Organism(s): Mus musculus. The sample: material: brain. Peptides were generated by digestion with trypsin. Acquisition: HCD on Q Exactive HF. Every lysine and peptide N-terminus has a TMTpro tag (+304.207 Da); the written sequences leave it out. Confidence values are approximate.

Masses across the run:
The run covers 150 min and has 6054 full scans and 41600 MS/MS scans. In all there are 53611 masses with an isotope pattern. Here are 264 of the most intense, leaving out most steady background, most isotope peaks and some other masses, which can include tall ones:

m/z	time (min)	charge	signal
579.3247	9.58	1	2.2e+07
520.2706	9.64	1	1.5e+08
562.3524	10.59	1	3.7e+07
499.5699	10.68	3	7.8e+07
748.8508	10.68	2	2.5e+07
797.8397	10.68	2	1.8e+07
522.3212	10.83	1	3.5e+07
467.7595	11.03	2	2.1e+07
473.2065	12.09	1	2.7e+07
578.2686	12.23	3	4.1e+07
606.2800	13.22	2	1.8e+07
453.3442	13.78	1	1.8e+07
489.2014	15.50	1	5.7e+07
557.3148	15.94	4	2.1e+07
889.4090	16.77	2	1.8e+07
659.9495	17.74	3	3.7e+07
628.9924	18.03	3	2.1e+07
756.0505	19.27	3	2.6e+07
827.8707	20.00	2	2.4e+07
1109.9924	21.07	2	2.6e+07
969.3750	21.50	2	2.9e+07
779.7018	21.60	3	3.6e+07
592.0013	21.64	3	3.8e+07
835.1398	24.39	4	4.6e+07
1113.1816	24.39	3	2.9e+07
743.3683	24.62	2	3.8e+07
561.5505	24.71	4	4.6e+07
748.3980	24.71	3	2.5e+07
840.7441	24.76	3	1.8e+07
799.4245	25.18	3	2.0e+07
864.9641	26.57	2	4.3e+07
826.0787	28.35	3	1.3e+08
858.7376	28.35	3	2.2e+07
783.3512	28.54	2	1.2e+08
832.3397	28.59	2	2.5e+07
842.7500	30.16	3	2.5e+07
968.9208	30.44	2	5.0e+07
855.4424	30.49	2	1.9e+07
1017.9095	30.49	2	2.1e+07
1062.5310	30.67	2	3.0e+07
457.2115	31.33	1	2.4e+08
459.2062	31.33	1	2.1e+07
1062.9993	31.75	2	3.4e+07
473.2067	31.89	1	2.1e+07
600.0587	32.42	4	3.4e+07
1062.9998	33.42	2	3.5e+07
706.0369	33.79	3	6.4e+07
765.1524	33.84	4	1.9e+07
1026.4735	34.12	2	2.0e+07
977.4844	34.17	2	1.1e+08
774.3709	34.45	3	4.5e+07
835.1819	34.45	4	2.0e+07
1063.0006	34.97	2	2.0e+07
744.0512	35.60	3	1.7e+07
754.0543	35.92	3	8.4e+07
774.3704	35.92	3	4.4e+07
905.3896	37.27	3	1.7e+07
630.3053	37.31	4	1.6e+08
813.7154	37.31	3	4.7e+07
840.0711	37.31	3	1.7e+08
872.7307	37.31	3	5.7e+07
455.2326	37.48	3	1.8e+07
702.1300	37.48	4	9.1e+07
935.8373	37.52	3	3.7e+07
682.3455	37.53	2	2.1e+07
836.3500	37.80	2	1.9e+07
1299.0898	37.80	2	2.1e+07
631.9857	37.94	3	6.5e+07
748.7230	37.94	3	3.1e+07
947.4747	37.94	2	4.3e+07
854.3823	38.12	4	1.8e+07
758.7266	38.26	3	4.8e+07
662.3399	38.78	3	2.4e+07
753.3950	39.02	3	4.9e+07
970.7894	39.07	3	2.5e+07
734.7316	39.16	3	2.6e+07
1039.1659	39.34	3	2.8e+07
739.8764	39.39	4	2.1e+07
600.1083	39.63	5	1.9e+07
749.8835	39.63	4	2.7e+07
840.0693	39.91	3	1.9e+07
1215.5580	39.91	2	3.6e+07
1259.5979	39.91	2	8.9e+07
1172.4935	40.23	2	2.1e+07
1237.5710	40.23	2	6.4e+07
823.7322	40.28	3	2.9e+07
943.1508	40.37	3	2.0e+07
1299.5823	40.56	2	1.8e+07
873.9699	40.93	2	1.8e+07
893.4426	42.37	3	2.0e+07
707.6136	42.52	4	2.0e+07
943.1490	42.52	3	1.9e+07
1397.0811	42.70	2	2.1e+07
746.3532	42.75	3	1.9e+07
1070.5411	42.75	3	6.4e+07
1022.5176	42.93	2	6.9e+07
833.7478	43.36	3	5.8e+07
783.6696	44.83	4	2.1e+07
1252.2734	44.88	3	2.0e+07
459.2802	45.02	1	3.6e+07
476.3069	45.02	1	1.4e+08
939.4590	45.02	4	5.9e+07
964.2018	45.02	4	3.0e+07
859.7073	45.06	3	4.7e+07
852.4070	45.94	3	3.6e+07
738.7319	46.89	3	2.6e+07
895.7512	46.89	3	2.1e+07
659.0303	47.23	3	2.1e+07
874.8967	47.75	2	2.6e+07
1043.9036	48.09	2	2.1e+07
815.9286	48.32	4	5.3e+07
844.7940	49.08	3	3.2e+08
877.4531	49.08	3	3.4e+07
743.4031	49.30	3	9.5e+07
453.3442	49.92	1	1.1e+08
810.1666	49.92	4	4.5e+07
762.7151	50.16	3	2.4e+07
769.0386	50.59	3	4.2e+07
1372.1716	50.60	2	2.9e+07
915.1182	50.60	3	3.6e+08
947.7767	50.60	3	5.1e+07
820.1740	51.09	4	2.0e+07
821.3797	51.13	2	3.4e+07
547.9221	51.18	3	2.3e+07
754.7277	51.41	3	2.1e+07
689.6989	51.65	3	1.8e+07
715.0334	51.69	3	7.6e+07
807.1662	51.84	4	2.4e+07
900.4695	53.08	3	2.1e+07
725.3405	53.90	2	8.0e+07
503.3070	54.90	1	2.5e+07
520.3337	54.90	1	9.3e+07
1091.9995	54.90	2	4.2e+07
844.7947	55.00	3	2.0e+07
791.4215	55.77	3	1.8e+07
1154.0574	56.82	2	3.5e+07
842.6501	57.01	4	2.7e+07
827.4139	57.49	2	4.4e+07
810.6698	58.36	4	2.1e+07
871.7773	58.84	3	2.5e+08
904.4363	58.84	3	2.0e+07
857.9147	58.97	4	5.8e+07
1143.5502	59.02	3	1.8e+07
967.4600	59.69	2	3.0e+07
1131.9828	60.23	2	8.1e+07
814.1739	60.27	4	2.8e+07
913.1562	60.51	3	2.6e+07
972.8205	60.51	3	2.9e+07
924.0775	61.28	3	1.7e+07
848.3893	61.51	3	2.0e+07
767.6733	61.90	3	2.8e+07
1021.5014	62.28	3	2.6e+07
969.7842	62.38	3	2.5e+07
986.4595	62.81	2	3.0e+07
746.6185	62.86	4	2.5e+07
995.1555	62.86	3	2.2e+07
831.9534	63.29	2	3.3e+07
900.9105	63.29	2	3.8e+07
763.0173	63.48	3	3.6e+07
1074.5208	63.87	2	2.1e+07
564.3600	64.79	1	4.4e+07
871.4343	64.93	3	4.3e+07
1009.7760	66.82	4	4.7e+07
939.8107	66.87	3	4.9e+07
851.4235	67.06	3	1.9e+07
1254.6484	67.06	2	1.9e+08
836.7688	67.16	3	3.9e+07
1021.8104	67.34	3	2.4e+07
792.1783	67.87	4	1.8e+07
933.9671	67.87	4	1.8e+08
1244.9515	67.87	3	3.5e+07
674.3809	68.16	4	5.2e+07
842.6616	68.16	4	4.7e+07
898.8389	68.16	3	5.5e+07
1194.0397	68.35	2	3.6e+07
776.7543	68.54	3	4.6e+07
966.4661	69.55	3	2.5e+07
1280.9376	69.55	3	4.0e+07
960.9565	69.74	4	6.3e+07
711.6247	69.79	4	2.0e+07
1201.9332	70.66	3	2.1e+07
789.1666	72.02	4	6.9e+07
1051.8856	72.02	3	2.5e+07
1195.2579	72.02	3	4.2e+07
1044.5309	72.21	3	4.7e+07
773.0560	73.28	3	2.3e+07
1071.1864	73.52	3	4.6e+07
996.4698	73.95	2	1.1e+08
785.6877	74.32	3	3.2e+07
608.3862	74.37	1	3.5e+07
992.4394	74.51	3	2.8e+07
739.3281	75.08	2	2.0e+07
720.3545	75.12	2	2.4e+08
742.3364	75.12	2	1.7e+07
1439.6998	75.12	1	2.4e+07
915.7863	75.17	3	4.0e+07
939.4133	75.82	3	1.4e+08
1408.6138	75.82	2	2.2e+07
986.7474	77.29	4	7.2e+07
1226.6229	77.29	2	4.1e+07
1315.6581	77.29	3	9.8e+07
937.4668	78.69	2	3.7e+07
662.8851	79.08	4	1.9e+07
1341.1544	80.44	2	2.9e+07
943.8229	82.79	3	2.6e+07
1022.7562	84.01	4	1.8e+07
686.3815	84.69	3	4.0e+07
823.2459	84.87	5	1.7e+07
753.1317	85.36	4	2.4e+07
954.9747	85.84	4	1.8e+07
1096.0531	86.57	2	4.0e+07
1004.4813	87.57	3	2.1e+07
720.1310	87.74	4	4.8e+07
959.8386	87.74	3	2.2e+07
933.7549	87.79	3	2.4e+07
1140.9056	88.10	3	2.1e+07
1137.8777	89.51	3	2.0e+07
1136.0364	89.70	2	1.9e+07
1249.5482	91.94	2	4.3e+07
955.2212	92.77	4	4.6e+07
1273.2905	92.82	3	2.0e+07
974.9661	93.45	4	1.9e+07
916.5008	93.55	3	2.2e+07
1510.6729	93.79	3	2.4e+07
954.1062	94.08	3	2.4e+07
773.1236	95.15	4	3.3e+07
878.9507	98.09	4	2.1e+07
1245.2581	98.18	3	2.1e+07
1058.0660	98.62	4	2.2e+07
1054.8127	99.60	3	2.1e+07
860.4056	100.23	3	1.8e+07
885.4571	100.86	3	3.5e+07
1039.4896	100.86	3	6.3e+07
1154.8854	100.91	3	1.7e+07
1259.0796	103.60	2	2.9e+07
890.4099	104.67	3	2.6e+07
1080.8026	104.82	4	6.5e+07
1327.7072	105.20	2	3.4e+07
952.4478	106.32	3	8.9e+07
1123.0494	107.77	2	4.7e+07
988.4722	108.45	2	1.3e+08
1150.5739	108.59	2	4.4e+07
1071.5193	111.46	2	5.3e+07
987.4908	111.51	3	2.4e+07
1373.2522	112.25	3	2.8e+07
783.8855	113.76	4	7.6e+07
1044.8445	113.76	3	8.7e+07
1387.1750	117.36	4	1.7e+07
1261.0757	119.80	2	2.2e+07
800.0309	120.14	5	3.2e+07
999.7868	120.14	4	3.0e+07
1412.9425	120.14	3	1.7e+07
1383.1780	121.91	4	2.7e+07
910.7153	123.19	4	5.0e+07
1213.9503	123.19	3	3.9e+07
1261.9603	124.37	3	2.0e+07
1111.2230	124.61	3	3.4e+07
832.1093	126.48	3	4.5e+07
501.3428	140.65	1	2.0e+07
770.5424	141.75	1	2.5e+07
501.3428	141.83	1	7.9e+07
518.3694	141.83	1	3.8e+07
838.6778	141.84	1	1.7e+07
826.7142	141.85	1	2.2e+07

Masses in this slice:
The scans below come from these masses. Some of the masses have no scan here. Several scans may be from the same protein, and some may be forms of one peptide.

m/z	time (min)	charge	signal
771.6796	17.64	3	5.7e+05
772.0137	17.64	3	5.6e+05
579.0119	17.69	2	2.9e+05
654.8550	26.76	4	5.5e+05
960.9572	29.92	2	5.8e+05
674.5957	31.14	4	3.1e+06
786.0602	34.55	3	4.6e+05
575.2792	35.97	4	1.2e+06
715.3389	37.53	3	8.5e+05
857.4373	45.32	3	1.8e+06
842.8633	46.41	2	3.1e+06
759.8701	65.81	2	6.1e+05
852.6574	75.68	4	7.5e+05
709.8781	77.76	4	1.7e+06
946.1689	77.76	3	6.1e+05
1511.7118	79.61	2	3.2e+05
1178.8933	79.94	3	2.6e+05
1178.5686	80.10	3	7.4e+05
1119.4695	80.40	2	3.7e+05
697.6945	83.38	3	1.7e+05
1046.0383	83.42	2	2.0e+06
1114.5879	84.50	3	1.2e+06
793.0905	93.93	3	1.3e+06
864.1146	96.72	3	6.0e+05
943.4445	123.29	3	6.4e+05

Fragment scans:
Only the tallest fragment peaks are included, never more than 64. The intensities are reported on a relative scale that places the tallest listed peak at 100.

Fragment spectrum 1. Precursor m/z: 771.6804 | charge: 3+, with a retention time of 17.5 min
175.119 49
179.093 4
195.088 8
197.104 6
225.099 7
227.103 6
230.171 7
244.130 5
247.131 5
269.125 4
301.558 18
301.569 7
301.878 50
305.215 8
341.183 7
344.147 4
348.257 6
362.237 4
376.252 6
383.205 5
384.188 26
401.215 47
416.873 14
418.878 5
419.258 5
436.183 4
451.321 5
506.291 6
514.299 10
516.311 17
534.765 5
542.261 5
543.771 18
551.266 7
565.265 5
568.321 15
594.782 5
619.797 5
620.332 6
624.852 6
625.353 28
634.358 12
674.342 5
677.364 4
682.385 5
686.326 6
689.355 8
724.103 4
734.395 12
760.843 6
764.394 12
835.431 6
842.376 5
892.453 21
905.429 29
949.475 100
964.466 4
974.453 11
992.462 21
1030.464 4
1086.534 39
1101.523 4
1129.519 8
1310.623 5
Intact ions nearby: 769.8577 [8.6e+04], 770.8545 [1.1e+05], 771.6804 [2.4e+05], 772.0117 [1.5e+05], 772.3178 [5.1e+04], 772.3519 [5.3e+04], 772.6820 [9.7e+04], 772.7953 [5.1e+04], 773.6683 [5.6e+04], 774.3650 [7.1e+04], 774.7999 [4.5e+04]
What each peak is: 175.119: y1 +R; 401.215: y3 +PE; 514.299: y4 +I; 677.364: y5 +Y; 764.394: y6 +S; 835.431: y7 +A; 892.453: y8 +G; 949.475: y9 +G; 1086.534: y10 +H; 543.771: y10²⁺; 1310.623: y12 +SH; 362.237: b1 +G; 419.258: b2 +G; 506.291: b3 +S; 620.332: b5 +GG; 383.205: y3-H2O; 384.188: y3-NH3; 534.765: y10-H2O²⁺; 689.355: b6-H3PO4; 905.429: b8-H3PO4; 992.462: b9-H3PO4; 1129.519: b10-H3PO4; 565.265: b10-H3PO4²⁺; 195.088: internal HG; 197.104: internal SH-CO; 225.099: internal SH; 227.103: internal PE; 305.215: cleaved tag
Best candidate: GGSGGS(+79.97)TDSHHGGASYIPER, probability 0.75; alternatively GGSGGST(+79.97)DSHHGGASYIPER, probability 0.20
These differ only in where the modification sits.
From: SH3 and multiple ankyrin repeat domains protein 1 (Shank1, D3YZU1)

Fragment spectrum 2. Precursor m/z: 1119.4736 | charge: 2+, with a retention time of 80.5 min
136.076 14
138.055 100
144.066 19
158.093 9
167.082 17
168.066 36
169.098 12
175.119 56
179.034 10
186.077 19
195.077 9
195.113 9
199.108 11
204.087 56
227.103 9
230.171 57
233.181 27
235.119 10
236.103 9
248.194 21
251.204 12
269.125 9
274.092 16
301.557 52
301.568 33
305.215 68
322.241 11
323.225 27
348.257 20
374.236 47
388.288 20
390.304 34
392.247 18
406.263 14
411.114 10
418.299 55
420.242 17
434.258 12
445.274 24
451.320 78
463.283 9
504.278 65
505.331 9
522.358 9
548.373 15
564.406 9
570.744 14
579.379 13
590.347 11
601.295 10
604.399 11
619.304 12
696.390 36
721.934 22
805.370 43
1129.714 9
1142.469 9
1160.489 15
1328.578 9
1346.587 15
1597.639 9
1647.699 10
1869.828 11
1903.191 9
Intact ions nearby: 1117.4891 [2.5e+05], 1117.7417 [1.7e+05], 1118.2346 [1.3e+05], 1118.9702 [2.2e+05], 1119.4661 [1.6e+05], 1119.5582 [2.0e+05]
What each peak is: 175.119: y1 +R; 504.278: y4 +SLE; 619.304: y5 +D; 805.370: y7 +GE; 418.299: b1 +L; 696.390: b3 +YD; 158.093: y1-NH3; 601.295: y5-H2O; 390.304: a1; 136.076: imm(Y); 305.215: cleaved tag
Best candidate: LYDS(+79.97)VS(+79.97)STDGEDSLER isolated at M+1, probability 0.25; alternatively LYDS(+79.97)VSS(+79.97)TDGEDSLER isolated at M+1, probability 0.20; alternatively LYDSVS(+79.97)S(+79.97)TDGEDSLER isolated at M+1, probability 0.15; alternatively LYDS(+79.97)VSST(+79.97)DGEDSLER isolated at M+1, probability 0.05
These differ only in where the modification sits.
From: Neurabin-1 (Ppp1r9a, H3BJD6), if the peptide is right

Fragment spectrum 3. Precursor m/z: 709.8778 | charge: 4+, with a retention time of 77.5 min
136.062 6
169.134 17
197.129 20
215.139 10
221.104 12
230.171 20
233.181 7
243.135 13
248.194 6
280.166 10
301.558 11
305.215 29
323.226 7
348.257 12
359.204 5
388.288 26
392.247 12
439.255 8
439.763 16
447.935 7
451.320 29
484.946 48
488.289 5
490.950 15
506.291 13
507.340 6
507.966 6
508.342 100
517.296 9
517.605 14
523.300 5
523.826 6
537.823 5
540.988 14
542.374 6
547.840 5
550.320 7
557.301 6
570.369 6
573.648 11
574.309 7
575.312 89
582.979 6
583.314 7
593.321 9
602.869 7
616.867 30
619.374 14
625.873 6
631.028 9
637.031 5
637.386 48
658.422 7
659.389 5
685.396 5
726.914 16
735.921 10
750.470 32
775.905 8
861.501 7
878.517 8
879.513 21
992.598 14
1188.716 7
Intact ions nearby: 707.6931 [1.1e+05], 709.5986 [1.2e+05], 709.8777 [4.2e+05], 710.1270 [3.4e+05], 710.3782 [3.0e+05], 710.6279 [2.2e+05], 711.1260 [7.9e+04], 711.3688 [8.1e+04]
What each peak is: 451.320: y1 +K; 508.342: y2 +G; 637.386: y3 +E; 750.470: y4 +L; 879.513: y5 +E; 992.598: y6 +L; 1188.716: y8 +PV; 392.247: b1 +S; 506.291: b2 +N; 619.374: y3-H2O; 861.501: y5-H2O; 488.289: y6-NH3²⁺; 537.823: y7-NH3²⁺; 575.312: b3-H3PO4; 616.867: b6-H3PO4²⁺; 685.396: b7-H3PO4²⁺; 775.905: b8-H3PO4²⁺; 169.134: internal PV-CO; 197.129: internal PV; 215.139: internal LE-CO; 243.135: internal LE; 439.255: internal PVLE; 542.374: internal KH-CO; 570.369: internal KH; 658.422: internal PQK; 305.215: cleaved tag
Best candidate: SNS(+79.97)PQKHT(+79.97)PVLELEGK, probability 0.99
From: Adenylyl cyclase-associated protein 2 (Cap2, Q9CYT6)

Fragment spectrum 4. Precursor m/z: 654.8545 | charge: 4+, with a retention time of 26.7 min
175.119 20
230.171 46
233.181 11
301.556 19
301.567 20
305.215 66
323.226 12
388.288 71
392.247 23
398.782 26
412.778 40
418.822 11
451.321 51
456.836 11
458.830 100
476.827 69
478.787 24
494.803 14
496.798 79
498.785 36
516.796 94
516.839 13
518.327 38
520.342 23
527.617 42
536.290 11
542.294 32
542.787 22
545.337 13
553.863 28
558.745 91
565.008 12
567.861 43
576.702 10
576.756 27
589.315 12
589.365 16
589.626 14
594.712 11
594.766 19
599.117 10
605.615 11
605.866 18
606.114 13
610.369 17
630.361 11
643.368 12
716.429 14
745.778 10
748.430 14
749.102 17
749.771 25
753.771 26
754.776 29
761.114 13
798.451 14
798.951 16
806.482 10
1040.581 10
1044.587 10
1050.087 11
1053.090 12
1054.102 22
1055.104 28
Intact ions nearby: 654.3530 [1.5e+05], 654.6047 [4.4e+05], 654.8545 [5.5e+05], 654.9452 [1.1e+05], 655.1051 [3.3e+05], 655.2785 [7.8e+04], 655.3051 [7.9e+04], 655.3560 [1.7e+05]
What each peak is: 451.321: y1 +K; 392.247: b1 +S; 412.778: b2²⁺ +K; 518.327: b4²⁺ +PN; 567.861: b5²⁺ +V; 716.429: b8²⁺ +PAE; 520.342: y2-H3PO4; 305.215: cleaved tag
Best candidate: SKPNVPAESRS(+79.97)RS(+79.97)K isolated at M+1, probability 0.40; alternatively SKPNVPAES(+79.97)RSRS(+79.97)K isolated at M+1, probability 0.15
These differ only in where the modification sits.
From: Serine/arginine-rich splicing factor 4 (Srsf4, Q8VE97), if the peptide is right

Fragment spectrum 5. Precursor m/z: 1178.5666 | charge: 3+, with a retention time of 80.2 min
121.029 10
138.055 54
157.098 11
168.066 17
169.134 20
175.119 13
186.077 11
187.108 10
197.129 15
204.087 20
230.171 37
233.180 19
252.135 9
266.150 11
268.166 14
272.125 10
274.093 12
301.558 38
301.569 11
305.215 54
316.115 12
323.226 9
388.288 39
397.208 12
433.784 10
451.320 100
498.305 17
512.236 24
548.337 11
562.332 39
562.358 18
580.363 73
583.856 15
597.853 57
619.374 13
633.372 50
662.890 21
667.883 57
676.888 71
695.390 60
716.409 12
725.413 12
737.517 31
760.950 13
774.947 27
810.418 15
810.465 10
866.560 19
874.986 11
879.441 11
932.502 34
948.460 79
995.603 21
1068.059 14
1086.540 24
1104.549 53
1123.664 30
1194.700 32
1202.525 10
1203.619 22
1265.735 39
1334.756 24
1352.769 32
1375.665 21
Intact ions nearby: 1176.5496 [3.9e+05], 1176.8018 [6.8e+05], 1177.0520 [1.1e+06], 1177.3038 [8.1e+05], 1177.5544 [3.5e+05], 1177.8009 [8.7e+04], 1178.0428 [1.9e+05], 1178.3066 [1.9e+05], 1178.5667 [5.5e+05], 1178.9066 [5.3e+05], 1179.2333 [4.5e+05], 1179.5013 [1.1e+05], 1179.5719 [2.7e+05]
What each peak is: 451.320: y1 +K; 580.363: y2 +E; 695.390: y3 +D; 810.418: y4 +D; 737.517: b1 +K; 866.560: b2 +E; 433.784: b2²⁺; 995.603: b3 +E; 498.305: b3²⁺; 1123.664: b4 +Q; 562.332: b4²⁺; 1194.700: b5 +A; 597.853: b5²⁺; 1265.735: b6 +A; 633.372: b6²⁺; 1352.769: b7 +S; 676.888: b7²⁺; 725.413: b8²⁺ +P; 774.947: b9²⁺ +V; 810.465: b10²⁺ +A; 874.986: b11²⁺ +E; 932.502: b12²⁺ +D; 1068.059: b15²⁺ +VGD; 562.358: y2-H2O; 879.441: y5-H3PO4; 1202.525: y8-H3PO4; 1334.756: b7-H2O; 667.883: b7-H2O²⁺; 716.409: b8-H2O²⁺; 157.098: internal VG; 169.134: internal PV-CO; 197.129: internal PV; 268.166: internal PVA; 272.125: internal DVG; 316.115: internal AED; 397.208: internal PVAE; 512.236: internal PVAED; 305.215: cleaved tag
Best candidate: KEEQAASPVAEDVGDVGVS(+79.97)S(+79.97)DDEK, probability 0.99
From: Phosphatidate phosphatase LPIN2 (Lpin2, Q99PI5)

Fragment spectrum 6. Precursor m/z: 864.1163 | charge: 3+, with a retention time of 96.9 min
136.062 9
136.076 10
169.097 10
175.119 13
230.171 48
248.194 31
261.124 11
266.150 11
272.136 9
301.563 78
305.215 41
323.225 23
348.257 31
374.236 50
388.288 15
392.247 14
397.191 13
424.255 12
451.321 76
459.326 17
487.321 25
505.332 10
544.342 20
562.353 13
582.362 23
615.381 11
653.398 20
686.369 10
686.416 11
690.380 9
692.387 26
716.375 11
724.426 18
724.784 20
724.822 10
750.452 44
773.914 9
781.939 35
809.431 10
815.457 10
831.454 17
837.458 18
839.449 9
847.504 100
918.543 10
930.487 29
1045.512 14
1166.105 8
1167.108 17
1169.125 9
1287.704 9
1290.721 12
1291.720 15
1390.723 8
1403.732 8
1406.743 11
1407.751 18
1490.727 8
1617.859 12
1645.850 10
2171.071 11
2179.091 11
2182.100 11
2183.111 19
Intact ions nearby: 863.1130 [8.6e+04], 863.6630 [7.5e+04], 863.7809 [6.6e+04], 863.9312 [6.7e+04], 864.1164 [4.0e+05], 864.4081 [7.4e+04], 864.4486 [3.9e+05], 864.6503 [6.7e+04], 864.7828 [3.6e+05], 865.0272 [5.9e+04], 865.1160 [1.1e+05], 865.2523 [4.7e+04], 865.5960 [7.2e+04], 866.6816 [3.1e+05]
What each peak is: 451.321: y1 +K; 582.362: y2 +M; 653.398: y3 +A; 750.452: y4 +P; 847.504: y5 +P; 424.255: y5²⁺; 918.543: y6 +A; 724.426: y10²⁺; 781.939: y11²⁺ +D; 839.449: y12²⁺ +D; 487.321: b2-H3PO4; 544.342: b3-H3PO4; 615.381: b4-H3PO4; 686.416: b5-H3PO4; 815.457: b6-H3PO4; 930.487: b7-H3PO4; 1045.512: b8-H3PO4; 1645.850: b13-H3PO4; 831.454: parent-H3PO4³⁺; 169.097: internal AP; 261.124: internal PY; 266.150: internal APP; 272.136: internal DR; 397.191: internal PPAM; 136.076: imm(Y); 305.215: cleaved tag
Best candidate: S(+79.97)IGAAEDDRPYLAPPAMK, probability 0.99
From: SH3 and multiple ankyrin repeat domains protein 1 (Shank1, D3YZU1)

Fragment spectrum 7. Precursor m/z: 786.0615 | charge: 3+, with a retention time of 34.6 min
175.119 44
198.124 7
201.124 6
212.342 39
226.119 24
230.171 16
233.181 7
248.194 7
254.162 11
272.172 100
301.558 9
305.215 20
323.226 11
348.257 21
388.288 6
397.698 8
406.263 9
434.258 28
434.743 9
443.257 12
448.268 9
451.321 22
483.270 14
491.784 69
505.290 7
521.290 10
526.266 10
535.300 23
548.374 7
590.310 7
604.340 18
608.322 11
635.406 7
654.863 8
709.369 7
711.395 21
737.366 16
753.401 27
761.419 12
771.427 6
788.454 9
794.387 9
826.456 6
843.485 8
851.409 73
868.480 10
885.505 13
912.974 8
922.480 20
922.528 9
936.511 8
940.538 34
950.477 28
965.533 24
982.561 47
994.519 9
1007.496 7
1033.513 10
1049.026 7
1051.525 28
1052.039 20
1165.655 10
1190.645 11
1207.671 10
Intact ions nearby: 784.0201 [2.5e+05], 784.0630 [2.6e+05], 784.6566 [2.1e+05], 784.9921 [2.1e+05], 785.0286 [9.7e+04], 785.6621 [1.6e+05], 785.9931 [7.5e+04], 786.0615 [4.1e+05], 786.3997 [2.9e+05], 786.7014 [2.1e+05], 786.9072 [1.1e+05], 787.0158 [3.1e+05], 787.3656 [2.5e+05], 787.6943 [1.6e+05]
What each peak is: 175.119: y1 +R; 272.172: y2 +P; 434.258: b1 +E; 521.290: b2 +S; 608.322: b3 +S; 737.366: b4 +E; 794.387: b5 +G; 851.409: b6 +G; 950.477: b7 +V; 1051.525: b8 +T; 254.162: y2-H2O; 535.300: y5-H3PO4; 788.454: y7-H3PO4; 885.505: y8-H3PO4; 443.257: y8-H3PO4²⁺; 982.561: y9-H3PO4; 491.784: y9-H3PO4²⁺; 1207.671: y11-H3PO4; 604.340: y11-H3PO4²⁺; 654.863: y12-H3PO4²⁺; 761.419: y15-H3PO4²⁺; 912.974: y18-H3PO4²⁺; 590.310: b3-H2O; 1033.513: b8-H2O; 406.263: a1; 709.369: a4; 922.480: a7; 753.401: parent-H3PO4³⁺; 198.124: internal PQ-CO; 201.124: internal VT; 226.119: internal PQ; 448.268: internal PPPR; 305.215: cleaved tag
Best candidate: ESSEGGVTPQPPPRPPS(+79.97)PR, probability 0.99
From: SH3 and multiple ankyrin repeat domains protein 1 (Shank1, D3YZU1)

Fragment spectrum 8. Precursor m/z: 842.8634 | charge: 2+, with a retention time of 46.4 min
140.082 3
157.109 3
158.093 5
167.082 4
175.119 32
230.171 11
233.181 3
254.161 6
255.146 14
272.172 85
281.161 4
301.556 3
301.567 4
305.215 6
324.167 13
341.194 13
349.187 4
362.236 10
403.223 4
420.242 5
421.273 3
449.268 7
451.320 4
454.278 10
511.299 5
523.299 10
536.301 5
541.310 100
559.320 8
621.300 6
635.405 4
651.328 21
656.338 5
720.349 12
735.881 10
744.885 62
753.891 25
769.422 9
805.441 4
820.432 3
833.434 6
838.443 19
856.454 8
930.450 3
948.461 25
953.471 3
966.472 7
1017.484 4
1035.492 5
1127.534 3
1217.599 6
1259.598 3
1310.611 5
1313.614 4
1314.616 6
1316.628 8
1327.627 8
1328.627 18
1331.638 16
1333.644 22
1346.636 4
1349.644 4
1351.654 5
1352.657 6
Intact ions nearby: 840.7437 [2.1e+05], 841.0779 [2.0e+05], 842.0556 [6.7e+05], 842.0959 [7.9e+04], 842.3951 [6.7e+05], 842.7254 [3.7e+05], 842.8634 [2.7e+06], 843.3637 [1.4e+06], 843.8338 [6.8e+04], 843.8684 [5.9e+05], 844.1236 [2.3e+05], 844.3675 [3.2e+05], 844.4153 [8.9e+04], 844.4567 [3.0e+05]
What each peak is: 175.119: y1 +R; 272.172: y2 +P; 362.236: b1 +G; 449.268: b2 +S; 536.301: b3 +S; 651.328: b4 +D; 157.109: y1-H2O; 158.093: y1-NH3; 254.161: y2-H2O; 255.146: y2-NH3; 341.194: y3-H3PO4; 454.278: y4-H3PO4; 541.310: y5-H3PO4; 656.338: y6-H3PO4; 769.422: y7-H3PO4; 720.349: b5-H3PO4; 833.434: b6-H3PO4; 948.461: b7-H3PO4; 1035.492: b8-H3PO4; 421.273: a2; 305.215: cleaved tag
Best candidate: GSSDS(+79.97)LDSLS(+79.97)PR, probability 0.98
From: Neurabin-1 (Ppp1r9a, H3BJD6)

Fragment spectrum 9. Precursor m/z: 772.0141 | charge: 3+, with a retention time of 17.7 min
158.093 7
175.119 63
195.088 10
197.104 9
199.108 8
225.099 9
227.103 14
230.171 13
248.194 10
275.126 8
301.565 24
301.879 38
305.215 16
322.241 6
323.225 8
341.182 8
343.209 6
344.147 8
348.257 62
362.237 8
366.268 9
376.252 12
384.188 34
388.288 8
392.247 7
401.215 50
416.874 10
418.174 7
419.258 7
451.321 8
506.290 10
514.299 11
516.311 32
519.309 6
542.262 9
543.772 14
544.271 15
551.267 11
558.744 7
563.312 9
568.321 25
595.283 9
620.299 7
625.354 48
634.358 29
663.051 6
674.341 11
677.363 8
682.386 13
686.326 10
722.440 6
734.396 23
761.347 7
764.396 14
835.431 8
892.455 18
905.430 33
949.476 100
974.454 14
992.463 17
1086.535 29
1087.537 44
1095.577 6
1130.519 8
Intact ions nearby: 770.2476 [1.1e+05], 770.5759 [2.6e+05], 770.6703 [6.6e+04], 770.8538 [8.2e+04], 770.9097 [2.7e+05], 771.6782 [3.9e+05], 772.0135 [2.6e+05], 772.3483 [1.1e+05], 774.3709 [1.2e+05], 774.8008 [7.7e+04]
What each peak is: 175.119: y1 +R; 401.215: y3 +PE; 514.299: y4 +I; 677.363: y5 +Y; 764.396: y6 +S; 835.431: y7 +A; 892.455: y8 +G; 949.476: y9 +G; 1086.535: y10 +H; 543.772: y10²⁺; 362.237: b1 +G; 419.258: b2 +G; 506.290: b3 +S; 563.312: b4 +G; 158.093: y1-NH3; 384.188: y3-NH3; 905.430: b8-H3PO4; 992.463: b9-H3PO4; 305.215: cleaved tag; 544.271: y10²⁺ 13C; 1087.537: y10 13C
Best candidate: GGSGGS(+79.97)TDSHHGGASYIPER isolated at M+1, probability 0.45; alternatively GGSGGST(+79.97)DSHHGGASYIPER isolated at M+1, probability 0.40; alternatively GGSGGSTDS(+79.97)HHGGASYIPER isolated at M+1, probability 0.10
These differ only in where the modification sits.
From: SH3 and multiple ankyrin repeat domains protein 1 (Shank1, D3YZU1)

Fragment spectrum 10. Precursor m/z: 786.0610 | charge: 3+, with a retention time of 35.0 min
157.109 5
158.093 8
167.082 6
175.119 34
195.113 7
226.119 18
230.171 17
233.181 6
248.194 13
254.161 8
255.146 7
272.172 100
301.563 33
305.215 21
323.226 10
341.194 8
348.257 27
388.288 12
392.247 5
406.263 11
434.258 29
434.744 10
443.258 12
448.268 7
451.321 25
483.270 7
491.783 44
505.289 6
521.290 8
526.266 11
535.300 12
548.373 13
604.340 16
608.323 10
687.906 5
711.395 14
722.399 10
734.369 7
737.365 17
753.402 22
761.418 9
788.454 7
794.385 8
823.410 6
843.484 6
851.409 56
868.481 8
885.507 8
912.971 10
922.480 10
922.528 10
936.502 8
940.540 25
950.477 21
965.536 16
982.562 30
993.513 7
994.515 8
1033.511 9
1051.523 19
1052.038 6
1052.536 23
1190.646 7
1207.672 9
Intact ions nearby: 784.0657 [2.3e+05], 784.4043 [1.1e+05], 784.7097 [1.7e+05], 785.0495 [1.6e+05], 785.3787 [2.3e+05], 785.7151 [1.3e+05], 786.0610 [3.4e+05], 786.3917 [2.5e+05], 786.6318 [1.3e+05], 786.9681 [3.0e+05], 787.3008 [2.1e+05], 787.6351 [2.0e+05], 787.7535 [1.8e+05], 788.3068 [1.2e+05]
Same precursor as scan 7 and at about the same time. Shared peaks include that scan's b3, b4, b5, b6, b7, b8, y1 and y2.
What each peak is: 175.119: y1 +R; 272.172: y2 +P; 434.258: b1 +E; 521.290: b2 +S; 608.323: b3 +S; 737.365: b4 +E; 794.385: b5 +G; 851.409: b6 +G; 950.477: b7 +V; 1051.523: b8 +T; 157.109: y1-H2O; 158.093: y1-NH3; 254.161: y2-H2O; 255.146: y2-NH3; 341.194: y3-H3PO4; 535.300: y5-H3PO4; 788.454: y7-H3PO4; 885.507: y8-H3PO4; 443.258: y8-H3PO4²⁺; 982.562: y9-H3PO4; 491.783: y9-H3PO4²⁺; 1207.672: y11-H3PO4; 604.340: y11-H3PO4²⁺; 761.418: y15-H3PO4²⁺; 912.971: y18-H3PO4²⁺; 1033.511: b8-H2O; 406.263: a1; 823.410: a6; 922.480: a7; 753.402: parent-H3PO4³⁺; 195.113: internal PP; 226.119: internal PQ; 448.268: internal PPPR; 305.215: cleaved tag
Best candidate: ESSEGGVTPQPPPRPPS(+79.97)PR, probability 0.99
From: SH3 and multiple ankyrin repeat domains protein 1 (Shank1, D3YZU1)

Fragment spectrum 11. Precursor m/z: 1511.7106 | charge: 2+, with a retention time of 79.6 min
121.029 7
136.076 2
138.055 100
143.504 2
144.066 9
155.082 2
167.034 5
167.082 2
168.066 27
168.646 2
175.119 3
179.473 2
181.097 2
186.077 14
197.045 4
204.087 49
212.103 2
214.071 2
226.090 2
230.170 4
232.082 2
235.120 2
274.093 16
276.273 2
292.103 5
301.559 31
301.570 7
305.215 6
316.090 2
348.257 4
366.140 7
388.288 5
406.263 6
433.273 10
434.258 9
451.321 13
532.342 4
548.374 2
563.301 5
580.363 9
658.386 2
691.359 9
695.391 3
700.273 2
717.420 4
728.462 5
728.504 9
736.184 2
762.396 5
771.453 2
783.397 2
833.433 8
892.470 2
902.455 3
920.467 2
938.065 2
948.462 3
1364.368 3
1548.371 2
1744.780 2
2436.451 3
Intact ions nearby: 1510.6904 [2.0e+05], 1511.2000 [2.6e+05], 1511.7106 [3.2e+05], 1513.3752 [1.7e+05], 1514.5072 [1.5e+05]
What each peak is: 451.321: y1 +K; 580.363: y2 +E; 695.391: y3 +D; 434.258: b1 +E; 563.301: b2 +E; 691.359: b3 +Q; 762.396: b4 +A; 833.433: b5 +A; 920.467: b6 +S; 902.455: b6-H2O; 406.263: a1; 892.470: a6; 305.215: cleaved tag
Best candidate: EEQAASPVAEDVGDVGVSS(+79.97)DDEK isolated at M+1, probability 0.50; alternatively EEQAASPVAEDVGDVGVS(+79.97)SDDEK isolated at M+1, probability 0.35
These differ only in where the modification sits.
From: Phosphatidate phosphatase LPIN2 (Lpin2, Q99PI5)

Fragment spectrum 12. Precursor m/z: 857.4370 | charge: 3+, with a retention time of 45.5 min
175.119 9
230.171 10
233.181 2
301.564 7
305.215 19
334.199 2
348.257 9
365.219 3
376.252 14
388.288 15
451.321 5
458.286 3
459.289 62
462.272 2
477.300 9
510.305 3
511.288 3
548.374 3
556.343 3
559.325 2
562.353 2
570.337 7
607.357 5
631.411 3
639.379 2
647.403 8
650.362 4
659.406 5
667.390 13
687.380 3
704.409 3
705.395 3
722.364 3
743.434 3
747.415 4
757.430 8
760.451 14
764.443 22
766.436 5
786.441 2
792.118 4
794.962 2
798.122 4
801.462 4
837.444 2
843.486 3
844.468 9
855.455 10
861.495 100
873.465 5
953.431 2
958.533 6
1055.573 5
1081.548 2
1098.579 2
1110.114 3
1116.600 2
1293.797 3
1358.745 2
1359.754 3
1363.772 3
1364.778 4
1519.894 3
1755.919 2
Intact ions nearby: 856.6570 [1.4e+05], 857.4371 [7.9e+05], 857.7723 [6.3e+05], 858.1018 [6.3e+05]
What each peak is: 175.119: y1 +R; 570.337: y5; 667.390: y6 +P; 334.199: y6²⁺; 764.443: y7 +P; 861.495: y8 +P; 1293.797: y9 +K; 647.403: y9²⁺; 1519.894: y11 +PE; 760.451: y11²⁺; 376.252: b1 +A; 650.362: y6-NH3; 747.415: y7-NH3; 844.468: y8-NH3; 794.962: y12-H3PO4²⁺; 958.533: y15-H3PO4²⁺; 459.289: b2-H3PO4; 556.343: b3-H3PO4; 953.431: b6-H3PO4; 348.257: a1; 365.219: internal PPAV; 462.272: internal PPPAV; 559.325: internal PPPPAV; 562.353: internal EK; 659.406: internal PEK; 305.215: cleaved tag
Best candidate: AT(+79.97)PTES(+79.97)PEKPPPPAVQR, probability 0.85; alternatively ATPT(+79.97)ES(+79.97)PEKPPPPAVQR, probability 0.15
These differ only in where the modification sits.
From: Uncharacterized protein C1orf198 homolog (Q8C3W1)

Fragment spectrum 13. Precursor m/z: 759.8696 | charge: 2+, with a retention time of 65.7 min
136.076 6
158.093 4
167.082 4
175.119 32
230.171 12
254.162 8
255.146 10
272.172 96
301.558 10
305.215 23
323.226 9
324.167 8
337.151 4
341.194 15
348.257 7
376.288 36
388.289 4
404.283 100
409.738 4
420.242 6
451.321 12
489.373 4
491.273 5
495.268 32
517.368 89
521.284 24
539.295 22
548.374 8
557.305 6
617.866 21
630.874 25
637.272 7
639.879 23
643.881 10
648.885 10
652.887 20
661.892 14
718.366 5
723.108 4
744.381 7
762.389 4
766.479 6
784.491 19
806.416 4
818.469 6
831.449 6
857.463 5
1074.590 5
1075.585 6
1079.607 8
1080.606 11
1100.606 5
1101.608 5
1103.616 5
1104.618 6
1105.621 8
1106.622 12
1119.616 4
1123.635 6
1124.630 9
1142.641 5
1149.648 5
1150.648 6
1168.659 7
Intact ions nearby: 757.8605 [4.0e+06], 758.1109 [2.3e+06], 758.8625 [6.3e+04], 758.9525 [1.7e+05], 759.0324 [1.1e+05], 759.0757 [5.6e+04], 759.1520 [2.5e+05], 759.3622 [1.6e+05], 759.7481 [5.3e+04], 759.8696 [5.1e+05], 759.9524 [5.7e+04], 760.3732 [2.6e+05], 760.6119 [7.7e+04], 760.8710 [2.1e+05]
What each peak is: 175.119: y1 +R; 272.172: y2 +P; 637.272: y5 +PTS(+79.97); 404.283: b1 +V; 517.368: b2 +L; 158.093: y1-NH3; 254.162: y2-H2O; 255.146: y2-NH3; 341.194: y3-H3PO4; 539.295: y5-H3PO4; 784.491: b5-H3PO4; 376.288: a1; 489.373: a2; 305.215: cleaved tag
Best candidate: VLPTS(+79.97)PTS(+79.97)PR, probability 0.95; alternatively VLPT(+79.97)SPTS(+79.97)PR, probability 0.05
These differ only in where the modification sits.
From: SH3 and multiple ankyrin repeat domains protein 1 (Shank1, D3YZU1)

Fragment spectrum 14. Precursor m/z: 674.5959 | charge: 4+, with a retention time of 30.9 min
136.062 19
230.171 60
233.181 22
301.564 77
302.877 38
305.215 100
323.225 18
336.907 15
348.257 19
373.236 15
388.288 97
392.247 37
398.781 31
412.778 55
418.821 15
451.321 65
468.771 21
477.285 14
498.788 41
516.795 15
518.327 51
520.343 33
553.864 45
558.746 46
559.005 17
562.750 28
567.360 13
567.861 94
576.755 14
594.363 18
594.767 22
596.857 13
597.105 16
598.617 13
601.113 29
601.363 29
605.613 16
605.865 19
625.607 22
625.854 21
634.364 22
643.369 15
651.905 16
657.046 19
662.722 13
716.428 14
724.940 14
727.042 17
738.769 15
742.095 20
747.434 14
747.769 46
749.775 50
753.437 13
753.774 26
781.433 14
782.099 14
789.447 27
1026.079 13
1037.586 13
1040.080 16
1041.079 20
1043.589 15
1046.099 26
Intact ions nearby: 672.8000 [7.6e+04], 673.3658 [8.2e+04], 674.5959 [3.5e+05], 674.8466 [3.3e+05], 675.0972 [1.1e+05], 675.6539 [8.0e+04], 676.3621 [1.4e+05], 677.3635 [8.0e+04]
What each peak is: 451.321: y1 +K; 392.247: b1 +S; 412.778: b2²⁺ +K; 518.327: b4²⁺ +PN; 567.861: b5²⁺ +V; 651.905: b7²⁺ +PA; 716.428: b8²⁺ +E; 520.343: y2-H3PO4; 305.215: cleaved tag
Best candidate: SKPNVPAES(+79.97)RS(+79.97)RS(+79.97)K, probability 0.25
From: Serine/arginine-rich splicing factor 4 (Srsf4, Q8VE97), if the peptide is right

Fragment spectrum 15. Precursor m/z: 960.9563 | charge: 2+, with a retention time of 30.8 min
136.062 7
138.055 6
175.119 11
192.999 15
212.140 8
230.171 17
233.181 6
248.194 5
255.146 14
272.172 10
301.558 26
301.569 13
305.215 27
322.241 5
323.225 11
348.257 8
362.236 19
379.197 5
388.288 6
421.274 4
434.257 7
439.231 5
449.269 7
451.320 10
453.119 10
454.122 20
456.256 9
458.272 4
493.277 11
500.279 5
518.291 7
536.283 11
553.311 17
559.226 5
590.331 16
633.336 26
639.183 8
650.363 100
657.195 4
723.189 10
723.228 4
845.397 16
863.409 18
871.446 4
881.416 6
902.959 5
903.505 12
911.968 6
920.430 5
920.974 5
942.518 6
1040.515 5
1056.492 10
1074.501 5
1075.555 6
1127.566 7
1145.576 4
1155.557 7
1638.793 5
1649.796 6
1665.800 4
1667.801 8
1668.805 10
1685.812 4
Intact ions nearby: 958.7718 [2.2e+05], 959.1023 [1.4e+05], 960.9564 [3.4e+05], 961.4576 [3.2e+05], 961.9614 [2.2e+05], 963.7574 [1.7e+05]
What each peak is: 175.119: y1 +R; 272.172: y2 +P; 456.256: y4 +PS; 553.311: y5 +P; 650.363: y6 +P; 903.505: y9 +PGV; 1075.555: y11 +DG; 362.236: b1 +G; 449.269: b2 +S; 255.146: y2-NH3; 439.231: y4-NH3; 536.283: y5-NH3; 633.336: y6-NH3; 942.518: y10-H2O; 518.291: b3-H3PO4; 863.409: b6-H3PO4; 920.430: b7-H3PO4; 1074.501: b9-H3PO4; 421.274: a2; 911.968: parent-H3PO4²⁺; 379.197: internal PPPS; 305.215: cleaved tag
Best candidate: GSS(+79.97)TEDGPGVPPPSPR, probability 0.75; alternatively GSST(+79.97)EDGPGVPPPSPR, probability 0.20
These differ only in where the modification sits.
From: SH3 and multiple ankyrin repeat domains protein 1 (Shank1, D3YZU1)

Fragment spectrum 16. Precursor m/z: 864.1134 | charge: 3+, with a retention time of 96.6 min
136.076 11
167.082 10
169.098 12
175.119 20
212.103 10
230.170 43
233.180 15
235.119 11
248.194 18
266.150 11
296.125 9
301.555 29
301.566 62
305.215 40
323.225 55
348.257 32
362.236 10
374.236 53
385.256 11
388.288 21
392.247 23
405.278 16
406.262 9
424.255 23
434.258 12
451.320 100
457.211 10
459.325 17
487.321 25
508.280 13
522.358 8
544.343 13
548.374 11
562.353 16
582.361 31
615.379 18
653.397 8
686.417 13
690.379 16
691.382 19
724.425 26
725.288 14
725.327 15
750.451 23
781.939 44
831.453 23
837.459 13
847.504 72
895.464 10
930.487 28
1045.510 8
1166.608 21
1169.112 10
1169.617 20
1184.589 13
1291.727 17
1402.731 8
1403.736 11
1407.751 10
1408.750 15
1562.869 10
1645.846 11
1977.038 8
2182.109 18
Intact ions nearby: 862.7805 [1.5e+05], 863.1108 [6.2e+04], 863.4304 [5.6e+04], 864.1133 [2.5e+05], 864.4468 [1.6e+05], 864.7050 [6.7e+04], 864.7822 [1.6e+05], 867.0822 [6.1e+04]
The same precursor as scan 6 and at about the same time. Shared peaks include scan 6's y1, y2, y3, y4, y5, y5²⁺, y10²⁺ and y11²⁺.
What each peak is: 451.320: y1 +K; 582.361: y2 +M; 653.397: y3 +A; 750.451: y4 +P; 847.504: y5 +P; 424.255: y5²⁺; 724.425: y10²⁺; 1562.869: y11 +D; 781.939: y11²⁺; 895.464: y13-NH3²⁺; 487.321: b2-H3PO4; 544.343: b3-H3PO4; 615.379: b4-H3PO4; 686.417: b5-H3PO4; 930.487: b7-H3PO4; 1045.510: b8-H3PO4; 1645.846: b13-H3PO4; 831.453: parent-H3PO4³⁺; 266.150: internal APP; 136.076: imm(Y); 305.215: cleaved tag
Best candidate: S(+79.97)IGAAEDDRPYLAPPAMK, probability 0.99
From: SH3 and multiple ankyrin repeat domains protein 1 (Shank1, D3YZU1)

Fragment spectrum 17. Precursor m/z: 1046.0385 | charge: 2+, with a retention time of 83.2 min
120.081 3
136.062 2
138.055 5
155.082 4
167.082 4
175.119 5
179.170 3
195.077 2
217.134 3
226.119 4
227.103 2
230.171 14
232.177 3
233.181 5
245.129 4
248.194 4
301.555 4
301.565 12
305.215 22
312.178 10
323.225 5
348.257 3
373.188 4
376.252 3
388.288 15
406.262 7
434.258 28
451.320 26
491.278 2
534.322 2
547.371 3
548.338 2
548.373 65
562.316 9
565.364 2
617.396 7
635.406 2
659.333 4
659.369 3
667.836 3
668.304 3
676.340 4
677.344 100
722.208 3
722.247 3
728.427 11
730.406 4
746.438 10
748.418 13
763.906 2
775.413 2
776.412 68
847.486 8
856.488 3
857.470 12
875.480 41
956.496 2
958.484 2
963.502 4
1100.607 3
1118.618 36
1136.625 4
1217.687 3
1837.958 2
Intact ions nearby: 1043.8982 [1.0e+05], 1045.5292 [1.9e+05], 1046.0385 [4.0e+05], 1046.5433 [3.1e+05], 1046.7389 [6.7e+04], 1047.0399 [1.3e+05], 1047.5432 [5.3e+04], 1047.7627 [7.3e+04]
What each peak is: 451.320: y1 +K; 548.373: y2 +P; 434.258: b1 +E; 562.316: b2 +Q; 677.344: b3 +D; 776.412: b4 +V; 875.480: b5 +V; 617.396: y3-H3PO4; 746.438: y4-H3PO4; 1118.618: y7-H3PO4; 1217.687: y8-H3PO4; 659.333: b3-H2O; 857.470: b5-H2O; 406.262: a1; 534.322: a2; 748.418: a4; 847.486: a5; 217.134: internal PF-CO; 245.129: internal PF; 373.188: internal PFQ; 120.081: imm(F); 305.215: cleaved tag
Best candidate: EQDVVPFQES(+79.97)PK, probability 0.99
From: SH3 and multiple ankyrin repeat domains protein 1 (Shank1, D3YZU1)

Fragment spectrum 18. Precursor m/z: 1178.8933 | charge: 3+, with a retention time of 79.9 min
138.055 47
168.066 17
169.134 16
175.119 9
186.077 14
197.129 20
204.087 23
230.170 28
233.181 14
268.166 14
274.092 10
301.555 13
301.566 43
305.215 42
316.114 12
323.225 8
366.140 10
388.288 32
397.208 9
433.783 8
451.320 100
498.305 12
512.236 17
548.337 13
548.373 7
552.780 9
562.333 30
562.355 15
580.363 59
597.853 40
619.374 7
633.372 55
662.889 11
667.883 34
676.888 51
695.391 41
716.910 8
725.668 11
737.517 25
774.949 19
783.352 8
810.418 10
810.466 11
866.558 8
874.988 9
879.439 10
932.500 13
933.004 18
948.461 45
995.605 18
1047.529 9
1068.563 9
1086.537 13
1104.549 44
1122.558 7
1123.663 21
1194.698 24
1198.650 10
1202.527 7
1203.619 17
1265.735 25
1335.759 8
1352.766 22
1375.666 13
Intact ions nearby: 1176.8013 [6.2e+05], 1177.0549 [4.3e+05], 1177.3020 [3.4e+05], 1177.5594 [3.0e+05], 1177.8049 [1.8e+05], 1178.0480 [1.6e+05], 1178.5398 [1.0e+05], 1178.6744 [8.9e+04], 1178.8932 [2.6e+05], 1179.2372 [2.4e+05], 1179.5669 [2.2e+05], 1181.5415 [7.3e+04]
What each peak is: 451.320: y1 +K; 580.363: y2 +E; 695.391: y3 +D; 810.418: y4 +D; 737.517: b1 +K; 866.558: b2 +E; 433.783: b2²⁺; 995.605: b3 +E; 498.305: b3²⁺; 1123.663: b4 +Q; 562.333: b4²⁺; 1194.698: b5 +A; 597.853: b5²⁺; 1265.735: b6 +A; 633.372: b6²⁺; 1352.766: b7 +S; 676.888: b7²⁺; 774.949: b9²⁺ +PV; 810.466: b10²⁺ +A; 874.988: b11²⁺ +E; 932.500: b12²⁺ +D; 562.355: y2-H2O; 879.439: y5-H3PO4; 1202.527: y8-H3PO4; 667.883: b7-H2O²⁺; 169.134: internal PV-CO; 197.129: internal PV; 268.166: internal PVA; 316.114: internal AED; 397.208: internal PVAE; 512.236: internal PVAED; 305.215: cleaved tag; 933.004: b12²⁺ 13C
Best candidate: KEEQAASPVAEDVGDVGVS(+79.97)S(+79.97)DDEK isolated at M+1, probability 0.99
From: Phosphatidate phosphatase LPIN2 (Lpin2, Q99PI5)

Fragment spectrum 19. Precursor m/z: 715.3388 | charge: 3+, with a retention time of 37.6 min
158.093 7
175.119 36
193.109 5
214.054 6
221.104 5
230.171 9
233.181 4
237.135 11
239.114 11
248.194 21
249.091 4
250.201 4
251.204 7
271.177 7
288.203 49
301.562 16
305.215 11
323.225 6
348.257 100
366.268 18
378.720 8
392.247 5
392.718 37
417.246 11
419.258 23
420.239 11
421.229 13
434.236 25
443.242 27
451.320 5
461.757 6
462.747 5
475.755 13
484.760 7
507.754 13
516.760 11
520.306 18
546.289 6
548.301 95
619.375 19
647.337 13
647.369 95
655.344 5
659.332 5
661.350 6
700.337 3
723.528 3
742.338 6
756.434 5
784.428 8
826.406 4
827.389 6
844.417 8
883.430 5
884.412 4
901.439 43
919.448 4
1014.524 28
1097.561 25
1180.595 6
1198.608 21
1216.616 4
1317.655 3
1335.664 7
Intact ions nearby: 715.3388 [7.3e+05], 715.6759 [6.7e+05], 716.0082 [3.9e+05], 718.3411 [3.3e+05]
What each peak is: 175.119: y1 +R; 288.203: y2 +I; 417.246: y3 +E; 546.289: y4 +E; 647.337: y5 +T; 419.258: b1 +N; 548.301: b2 +E; 647.369: b3 +V; 784.428: b4 +H; 392.718: b4²⁺; 443.242: b5²⁺ +T; 516.760: b6²⁺ +M(+15.99); 158.093: y1-NH3; 271.177: y2-NH3; 844.417: y7-H3PO4; 901.439: y8-H3PO4; 1014.524: y9-H3PO4; 700.337: y12-H3PO4²⁺; 434.236: b5-H2O²⁺; 507.754: b6-H2O²⁺; 520.306: a2; 619.375: a3; 756.434: a4; 221.104: internal HT-H2O; 237.135: internal VH; 239.114: internal HT; 249.091: internal TM(+15.99); 305.215: cleaved tag
Best candidate: NEVHTM(+15.99)LGQS(+79.97)TEEIR, probability 0.98
From: Apolipoprotein E (Apoe, P08226)

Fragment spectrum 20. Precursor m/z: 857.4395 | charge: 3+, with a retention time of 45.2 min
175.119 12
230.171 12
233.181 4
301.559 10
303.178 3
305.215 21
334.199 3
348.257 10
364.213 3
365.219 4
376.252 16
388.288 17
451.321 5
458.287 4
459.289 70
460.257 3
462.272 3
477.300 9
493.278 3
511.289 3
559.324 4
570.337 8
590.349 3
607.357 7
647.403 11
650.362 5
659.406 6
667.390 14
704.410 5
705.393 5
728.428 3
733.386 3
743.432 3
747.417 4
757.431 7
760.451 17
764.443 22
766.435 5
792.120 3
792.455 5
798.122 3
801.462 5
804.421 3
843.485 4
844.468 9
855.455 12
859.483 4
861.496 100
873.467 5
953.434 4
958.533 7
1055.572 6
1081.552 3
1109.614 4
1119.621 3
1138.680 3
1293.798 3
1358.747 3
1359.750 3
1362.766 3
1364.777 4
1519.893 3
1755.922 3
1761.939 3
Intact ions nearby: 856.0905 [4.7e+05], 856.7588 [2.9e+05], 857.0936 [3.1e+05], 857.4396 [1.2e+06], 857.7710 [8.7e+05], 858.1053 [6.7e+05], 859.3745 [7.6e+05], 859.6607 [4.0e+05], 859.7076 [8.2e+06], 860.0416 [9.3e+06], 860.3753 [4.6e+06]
Same precursor as scan 12 and at about the same time. Recurring here: scan 12's y6, y6²⁺, y7, y8, y9, y9²⁺, y11 and y11²⁺.
What each peak is: 175.119: y1 +R; 303.178: y2 +Q; 570.337: y5 +PAV; 667.390: y6 +P; 334.199: y6²⁺; 764.443: y7 +P; 861.496: y8 +P; 1293.798: y9 +K; 647.403: y9²⁺; 1519.893: y11 +PE; 760.451: y11²⁺; 376.252: b1 +A; 650.362: y6-NH3; 747.417: y7-NH3; 844.468: y8-NH3; 859.483: y13-H3PO4²⁺; 958.533: y15-H3PO4²⁺; 459.289: b2-H3PO4; 953.434: b6-H3PO4; 348.257: a1; 365.219: internal PPAV; 460.257: internal PPPPA; 462.272: internal PPPAV; 493.278: internal PPAVQ; 559.324: internal PPPPAV; 659.406: internal PEK; 305.215: cleaved tag
Best candidate: AT(+79.97)PTES(+79.97)PEKPPPPAVQR, probability 0.65; alternatively ATPT(+79.97)ES(+79.97)PEKPPPPAVQR, probability 0.35
These differ only in where the modification sits.
From: Uncharacterized protein C1orf198 homolog (Q8C3W1)

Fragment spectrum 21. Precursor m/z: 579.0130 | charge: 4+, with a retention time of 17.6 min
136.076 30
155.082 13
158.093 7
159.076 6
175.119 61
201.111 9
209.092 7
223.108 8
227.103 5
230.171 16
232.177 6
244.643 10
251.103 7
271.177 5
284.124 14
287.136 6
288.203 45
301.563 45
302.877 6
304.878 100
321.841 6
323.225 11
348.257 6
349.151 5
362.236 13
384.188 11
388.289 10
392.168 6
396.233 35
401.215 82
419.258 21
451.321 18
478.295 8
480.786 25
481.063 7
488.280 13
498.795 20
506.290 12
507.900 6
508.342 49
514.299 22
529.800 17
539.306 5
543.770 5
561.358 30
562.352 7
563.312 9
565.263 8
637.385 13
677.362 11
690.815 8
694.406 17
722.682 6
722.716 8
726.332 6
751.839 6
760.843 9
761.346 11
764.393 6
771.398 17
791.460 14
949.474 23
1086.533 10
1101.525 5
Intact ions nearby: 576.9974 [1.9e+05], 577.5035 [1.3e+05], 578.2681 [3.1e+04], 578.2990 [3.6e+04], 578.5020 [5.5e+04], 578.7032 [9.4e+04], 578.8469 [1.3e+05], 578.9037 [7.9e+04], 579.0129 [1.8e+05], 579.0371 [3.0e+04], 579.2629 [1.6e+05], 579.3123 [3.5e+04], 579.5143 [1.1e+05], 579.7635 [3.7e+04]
What each peak is: 175.119: y1 +R; 401.215: y3 +PE; 201.111: y3²⁺; 514.299: y4 +I; 677.362: y5 +Y; 764.393: y6 +S; 949.474: y9 +GGA; 1086.533: y10 +H; 543.770: y10²⁺; 362.236: b1 +G; 419.258: b2 +G; 506.290: b3 +S; 563.312: b4 +G; 158.093: y1-NH3; 287.136: y2-NH3; 384.188: y3-NH3; 488.280: b3-H2O; 565.263: b10-H3PO4²⁺; 690.815: b13-H3PO4²⁺; 726.332: b14-H3PO4²⁺; 478.295: a3; 136.076: imm(Y)
Best candidate: GGSGGS(+79.97)TDSHHGGASYIPER, probability 0.50; alternatively GGSGGSTDS(+79.97)HHGGASYIPER, probability 0.25; alternatively GGSGGST(+79.97)DSHHGGASYIPER, probability 0.20
These differ only in where the modification sits.
From: SH3 and multiple ankyrin repeat domains protein 1 (Shank1, D3YZU1)

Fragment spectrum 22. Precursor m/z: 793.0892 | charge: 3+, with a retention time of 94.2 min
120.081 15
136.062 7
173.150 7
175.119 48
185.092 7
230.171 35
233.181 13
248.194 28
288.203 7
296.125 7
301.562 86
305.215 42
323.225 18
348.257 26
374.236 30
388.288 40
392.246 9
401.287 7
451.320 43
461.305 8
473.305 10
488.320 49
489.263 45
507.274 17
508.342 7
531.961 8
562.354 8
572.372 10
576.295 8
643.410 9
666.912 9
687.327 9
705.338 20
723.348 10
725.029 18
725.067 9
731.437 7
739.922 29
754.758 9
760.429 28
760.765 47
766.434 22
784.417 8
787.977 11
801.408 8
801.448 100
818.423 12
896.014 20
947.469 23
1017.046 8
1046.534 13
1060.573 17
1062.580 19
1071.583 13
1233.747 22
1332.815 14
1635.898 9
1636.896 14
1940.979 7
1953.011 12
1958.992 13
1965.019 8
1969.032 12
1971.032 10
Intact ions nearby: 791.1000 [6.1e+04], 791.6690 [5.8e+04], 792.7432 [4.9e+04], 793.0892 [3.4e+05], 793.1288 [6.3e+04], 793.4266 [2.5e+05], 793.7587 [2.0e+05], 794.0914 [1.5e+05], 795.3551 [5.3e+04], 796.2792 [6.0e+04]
What each peak is: 175.119: y1 +R; 288.203: y2 +L; 401.287: y3 +L; 488.320: y4 +S; 801.448: y7 +PSE; 1233.747: y8 +K; 1332.815: y9 +V; 666.912: y9²⁺; 731.437: y10²⁺ +E; 787.977: y11²⁺ +L; 392.246: b1 +S; 507.274: b2 +D; 784.417: y7-NH3; 489.263: b2-H2O; 576.295: b3-H3PO4; 705.338: b4-H3PO4; 818.423: b5-H3PO4; 947.469: b6-H3PO4; 1046.534: b7-H3PO4; 739.922: b8-H3PO4²⁺; 760.429: parent-H3PO4³⁺; 305.215: cleaved tag; 760.765: parent-H3PO4³⁺ 13C
Best candidate: SDS(+79.97)ELEVKPSESLLR, probability 0.95; alternatively S(+79.97)DSELEVKPSESLLR, probability 0.05
These differ only in where the modification sits.
From: Phosphatidate phosphatase LPIN2 (Lpin2, Q99PI5)

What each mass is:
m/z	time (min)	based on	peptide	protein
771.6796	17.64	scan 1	GGSGGS(+79.97)TDSHHGGASYIPER (site uncertain)	Shank1
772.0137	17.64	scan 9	GGSGGS(+79.97)TDSHHGGASYIPER isolated at M+1 (site uncertain)	Shank1
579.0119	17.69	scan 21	GGSGGS(+79.97)TDSHHGGASYIPER (site uncertain)	Shank1
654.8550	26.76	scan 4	SKPNVPAESRS(+79.97)RS(+79.97)K isolated at M+1 (only a guess)	Srsf4, if the peptide is right
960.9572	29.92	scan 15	GSS(+79.97)TEDGPGVPPPSPR (site uncertain)	Shank1
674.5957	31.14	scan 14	SKPNVPAES(+79.97)RS(+79.97)RS(+79.97)K (only a guess)	Srsf4, if the peptide is right
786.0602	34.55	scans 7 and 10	ESSEGGVTPQPPPRPPS(+79.97)PR	Shank1
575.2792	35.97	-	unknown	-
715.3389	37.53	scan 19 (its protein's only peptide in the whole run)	NEVHTM(+15.99)LGQS(+79.97)TEEIR	Apoe (rests on one peptide)
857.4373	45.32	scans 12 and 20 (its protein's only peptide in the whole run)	AT(+79.97)PTES(+79.97)PEKPPPPAVQR (site uncertain)	Uncharacterized protein C1orf198 homolog (Q8C3W1) (rests on one peptide)
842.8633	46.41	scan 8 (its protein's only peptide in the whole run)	GSSDS(+79.97)LDSLS(+79.97)PR	Ppp1r9a (rests on one peptide)
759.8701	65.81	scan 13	VLPTS(+79.97)PTS(+79.97)PR (site uncertain)	Shank1
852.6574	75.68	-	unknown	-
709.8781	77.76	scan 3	SNS(+79.97)PQKHT(+79.97)PVLELEGK	Cap2
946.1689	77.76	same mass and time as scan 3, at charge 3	SNS(+79.97)PQKHT(+79.97)PVLELEGK	Cap2
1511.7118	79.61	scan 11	EEQAASPVAEDVGDVGVSS(+79.97)DDEK isolated at M+1 (site uncertain)	Lpin2
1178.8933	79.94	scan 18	KEEQAASPVAEDVGDVGVS(+79.97)S(+79.97)DDEK isolated at M+1	Lpin2
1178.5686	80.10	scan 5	KEEQAASPVAEDVGDVGVS(+79.97)S(+79.97)DDEK	Lpin2
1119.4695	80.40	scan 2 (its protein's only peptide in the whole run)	LYDS(+79.97)VS(+79.97)STDGEDSLER isolated at M+1 (only a guess)	Ppp1r9a, if the peptide is right (rests on one peptide)
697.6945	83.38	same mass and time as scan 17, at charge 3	EQDVVPFQES(+79.97)PK	Shank1
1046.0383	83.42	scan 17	EQDVVPFQES(+79.97)PK	Shank1
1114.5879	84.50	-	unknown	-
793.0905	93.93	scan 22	SDS(+79.97)ELEVKPSESLLR (site uncertain)	Lpin2
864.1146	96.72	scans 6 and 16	S(+79.97)IGAAEDDRPYLAPPAMK	Shank1
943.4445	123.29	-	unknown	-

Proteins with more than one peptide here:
- Scans 1, 6, 7, 9, 10, 13, 15, 16, 17 and 21: 6 peptides of SH3 and multiple ankyrin repeat domains protein 1 (Shank1, D3YZU1). These scans cover residues 404-415, 898-915, 1370-1388, 1515-1530, 1532-1541 and 1902-1921 of its 2167 residues.
- Scans 5, 11, 18 and 22: 3 peptides of Phosphatidate phosphatase LPIN2 (Lpin2, Q99PI5). These scans cover residues 168-191 and 243-257 of its 893 residues.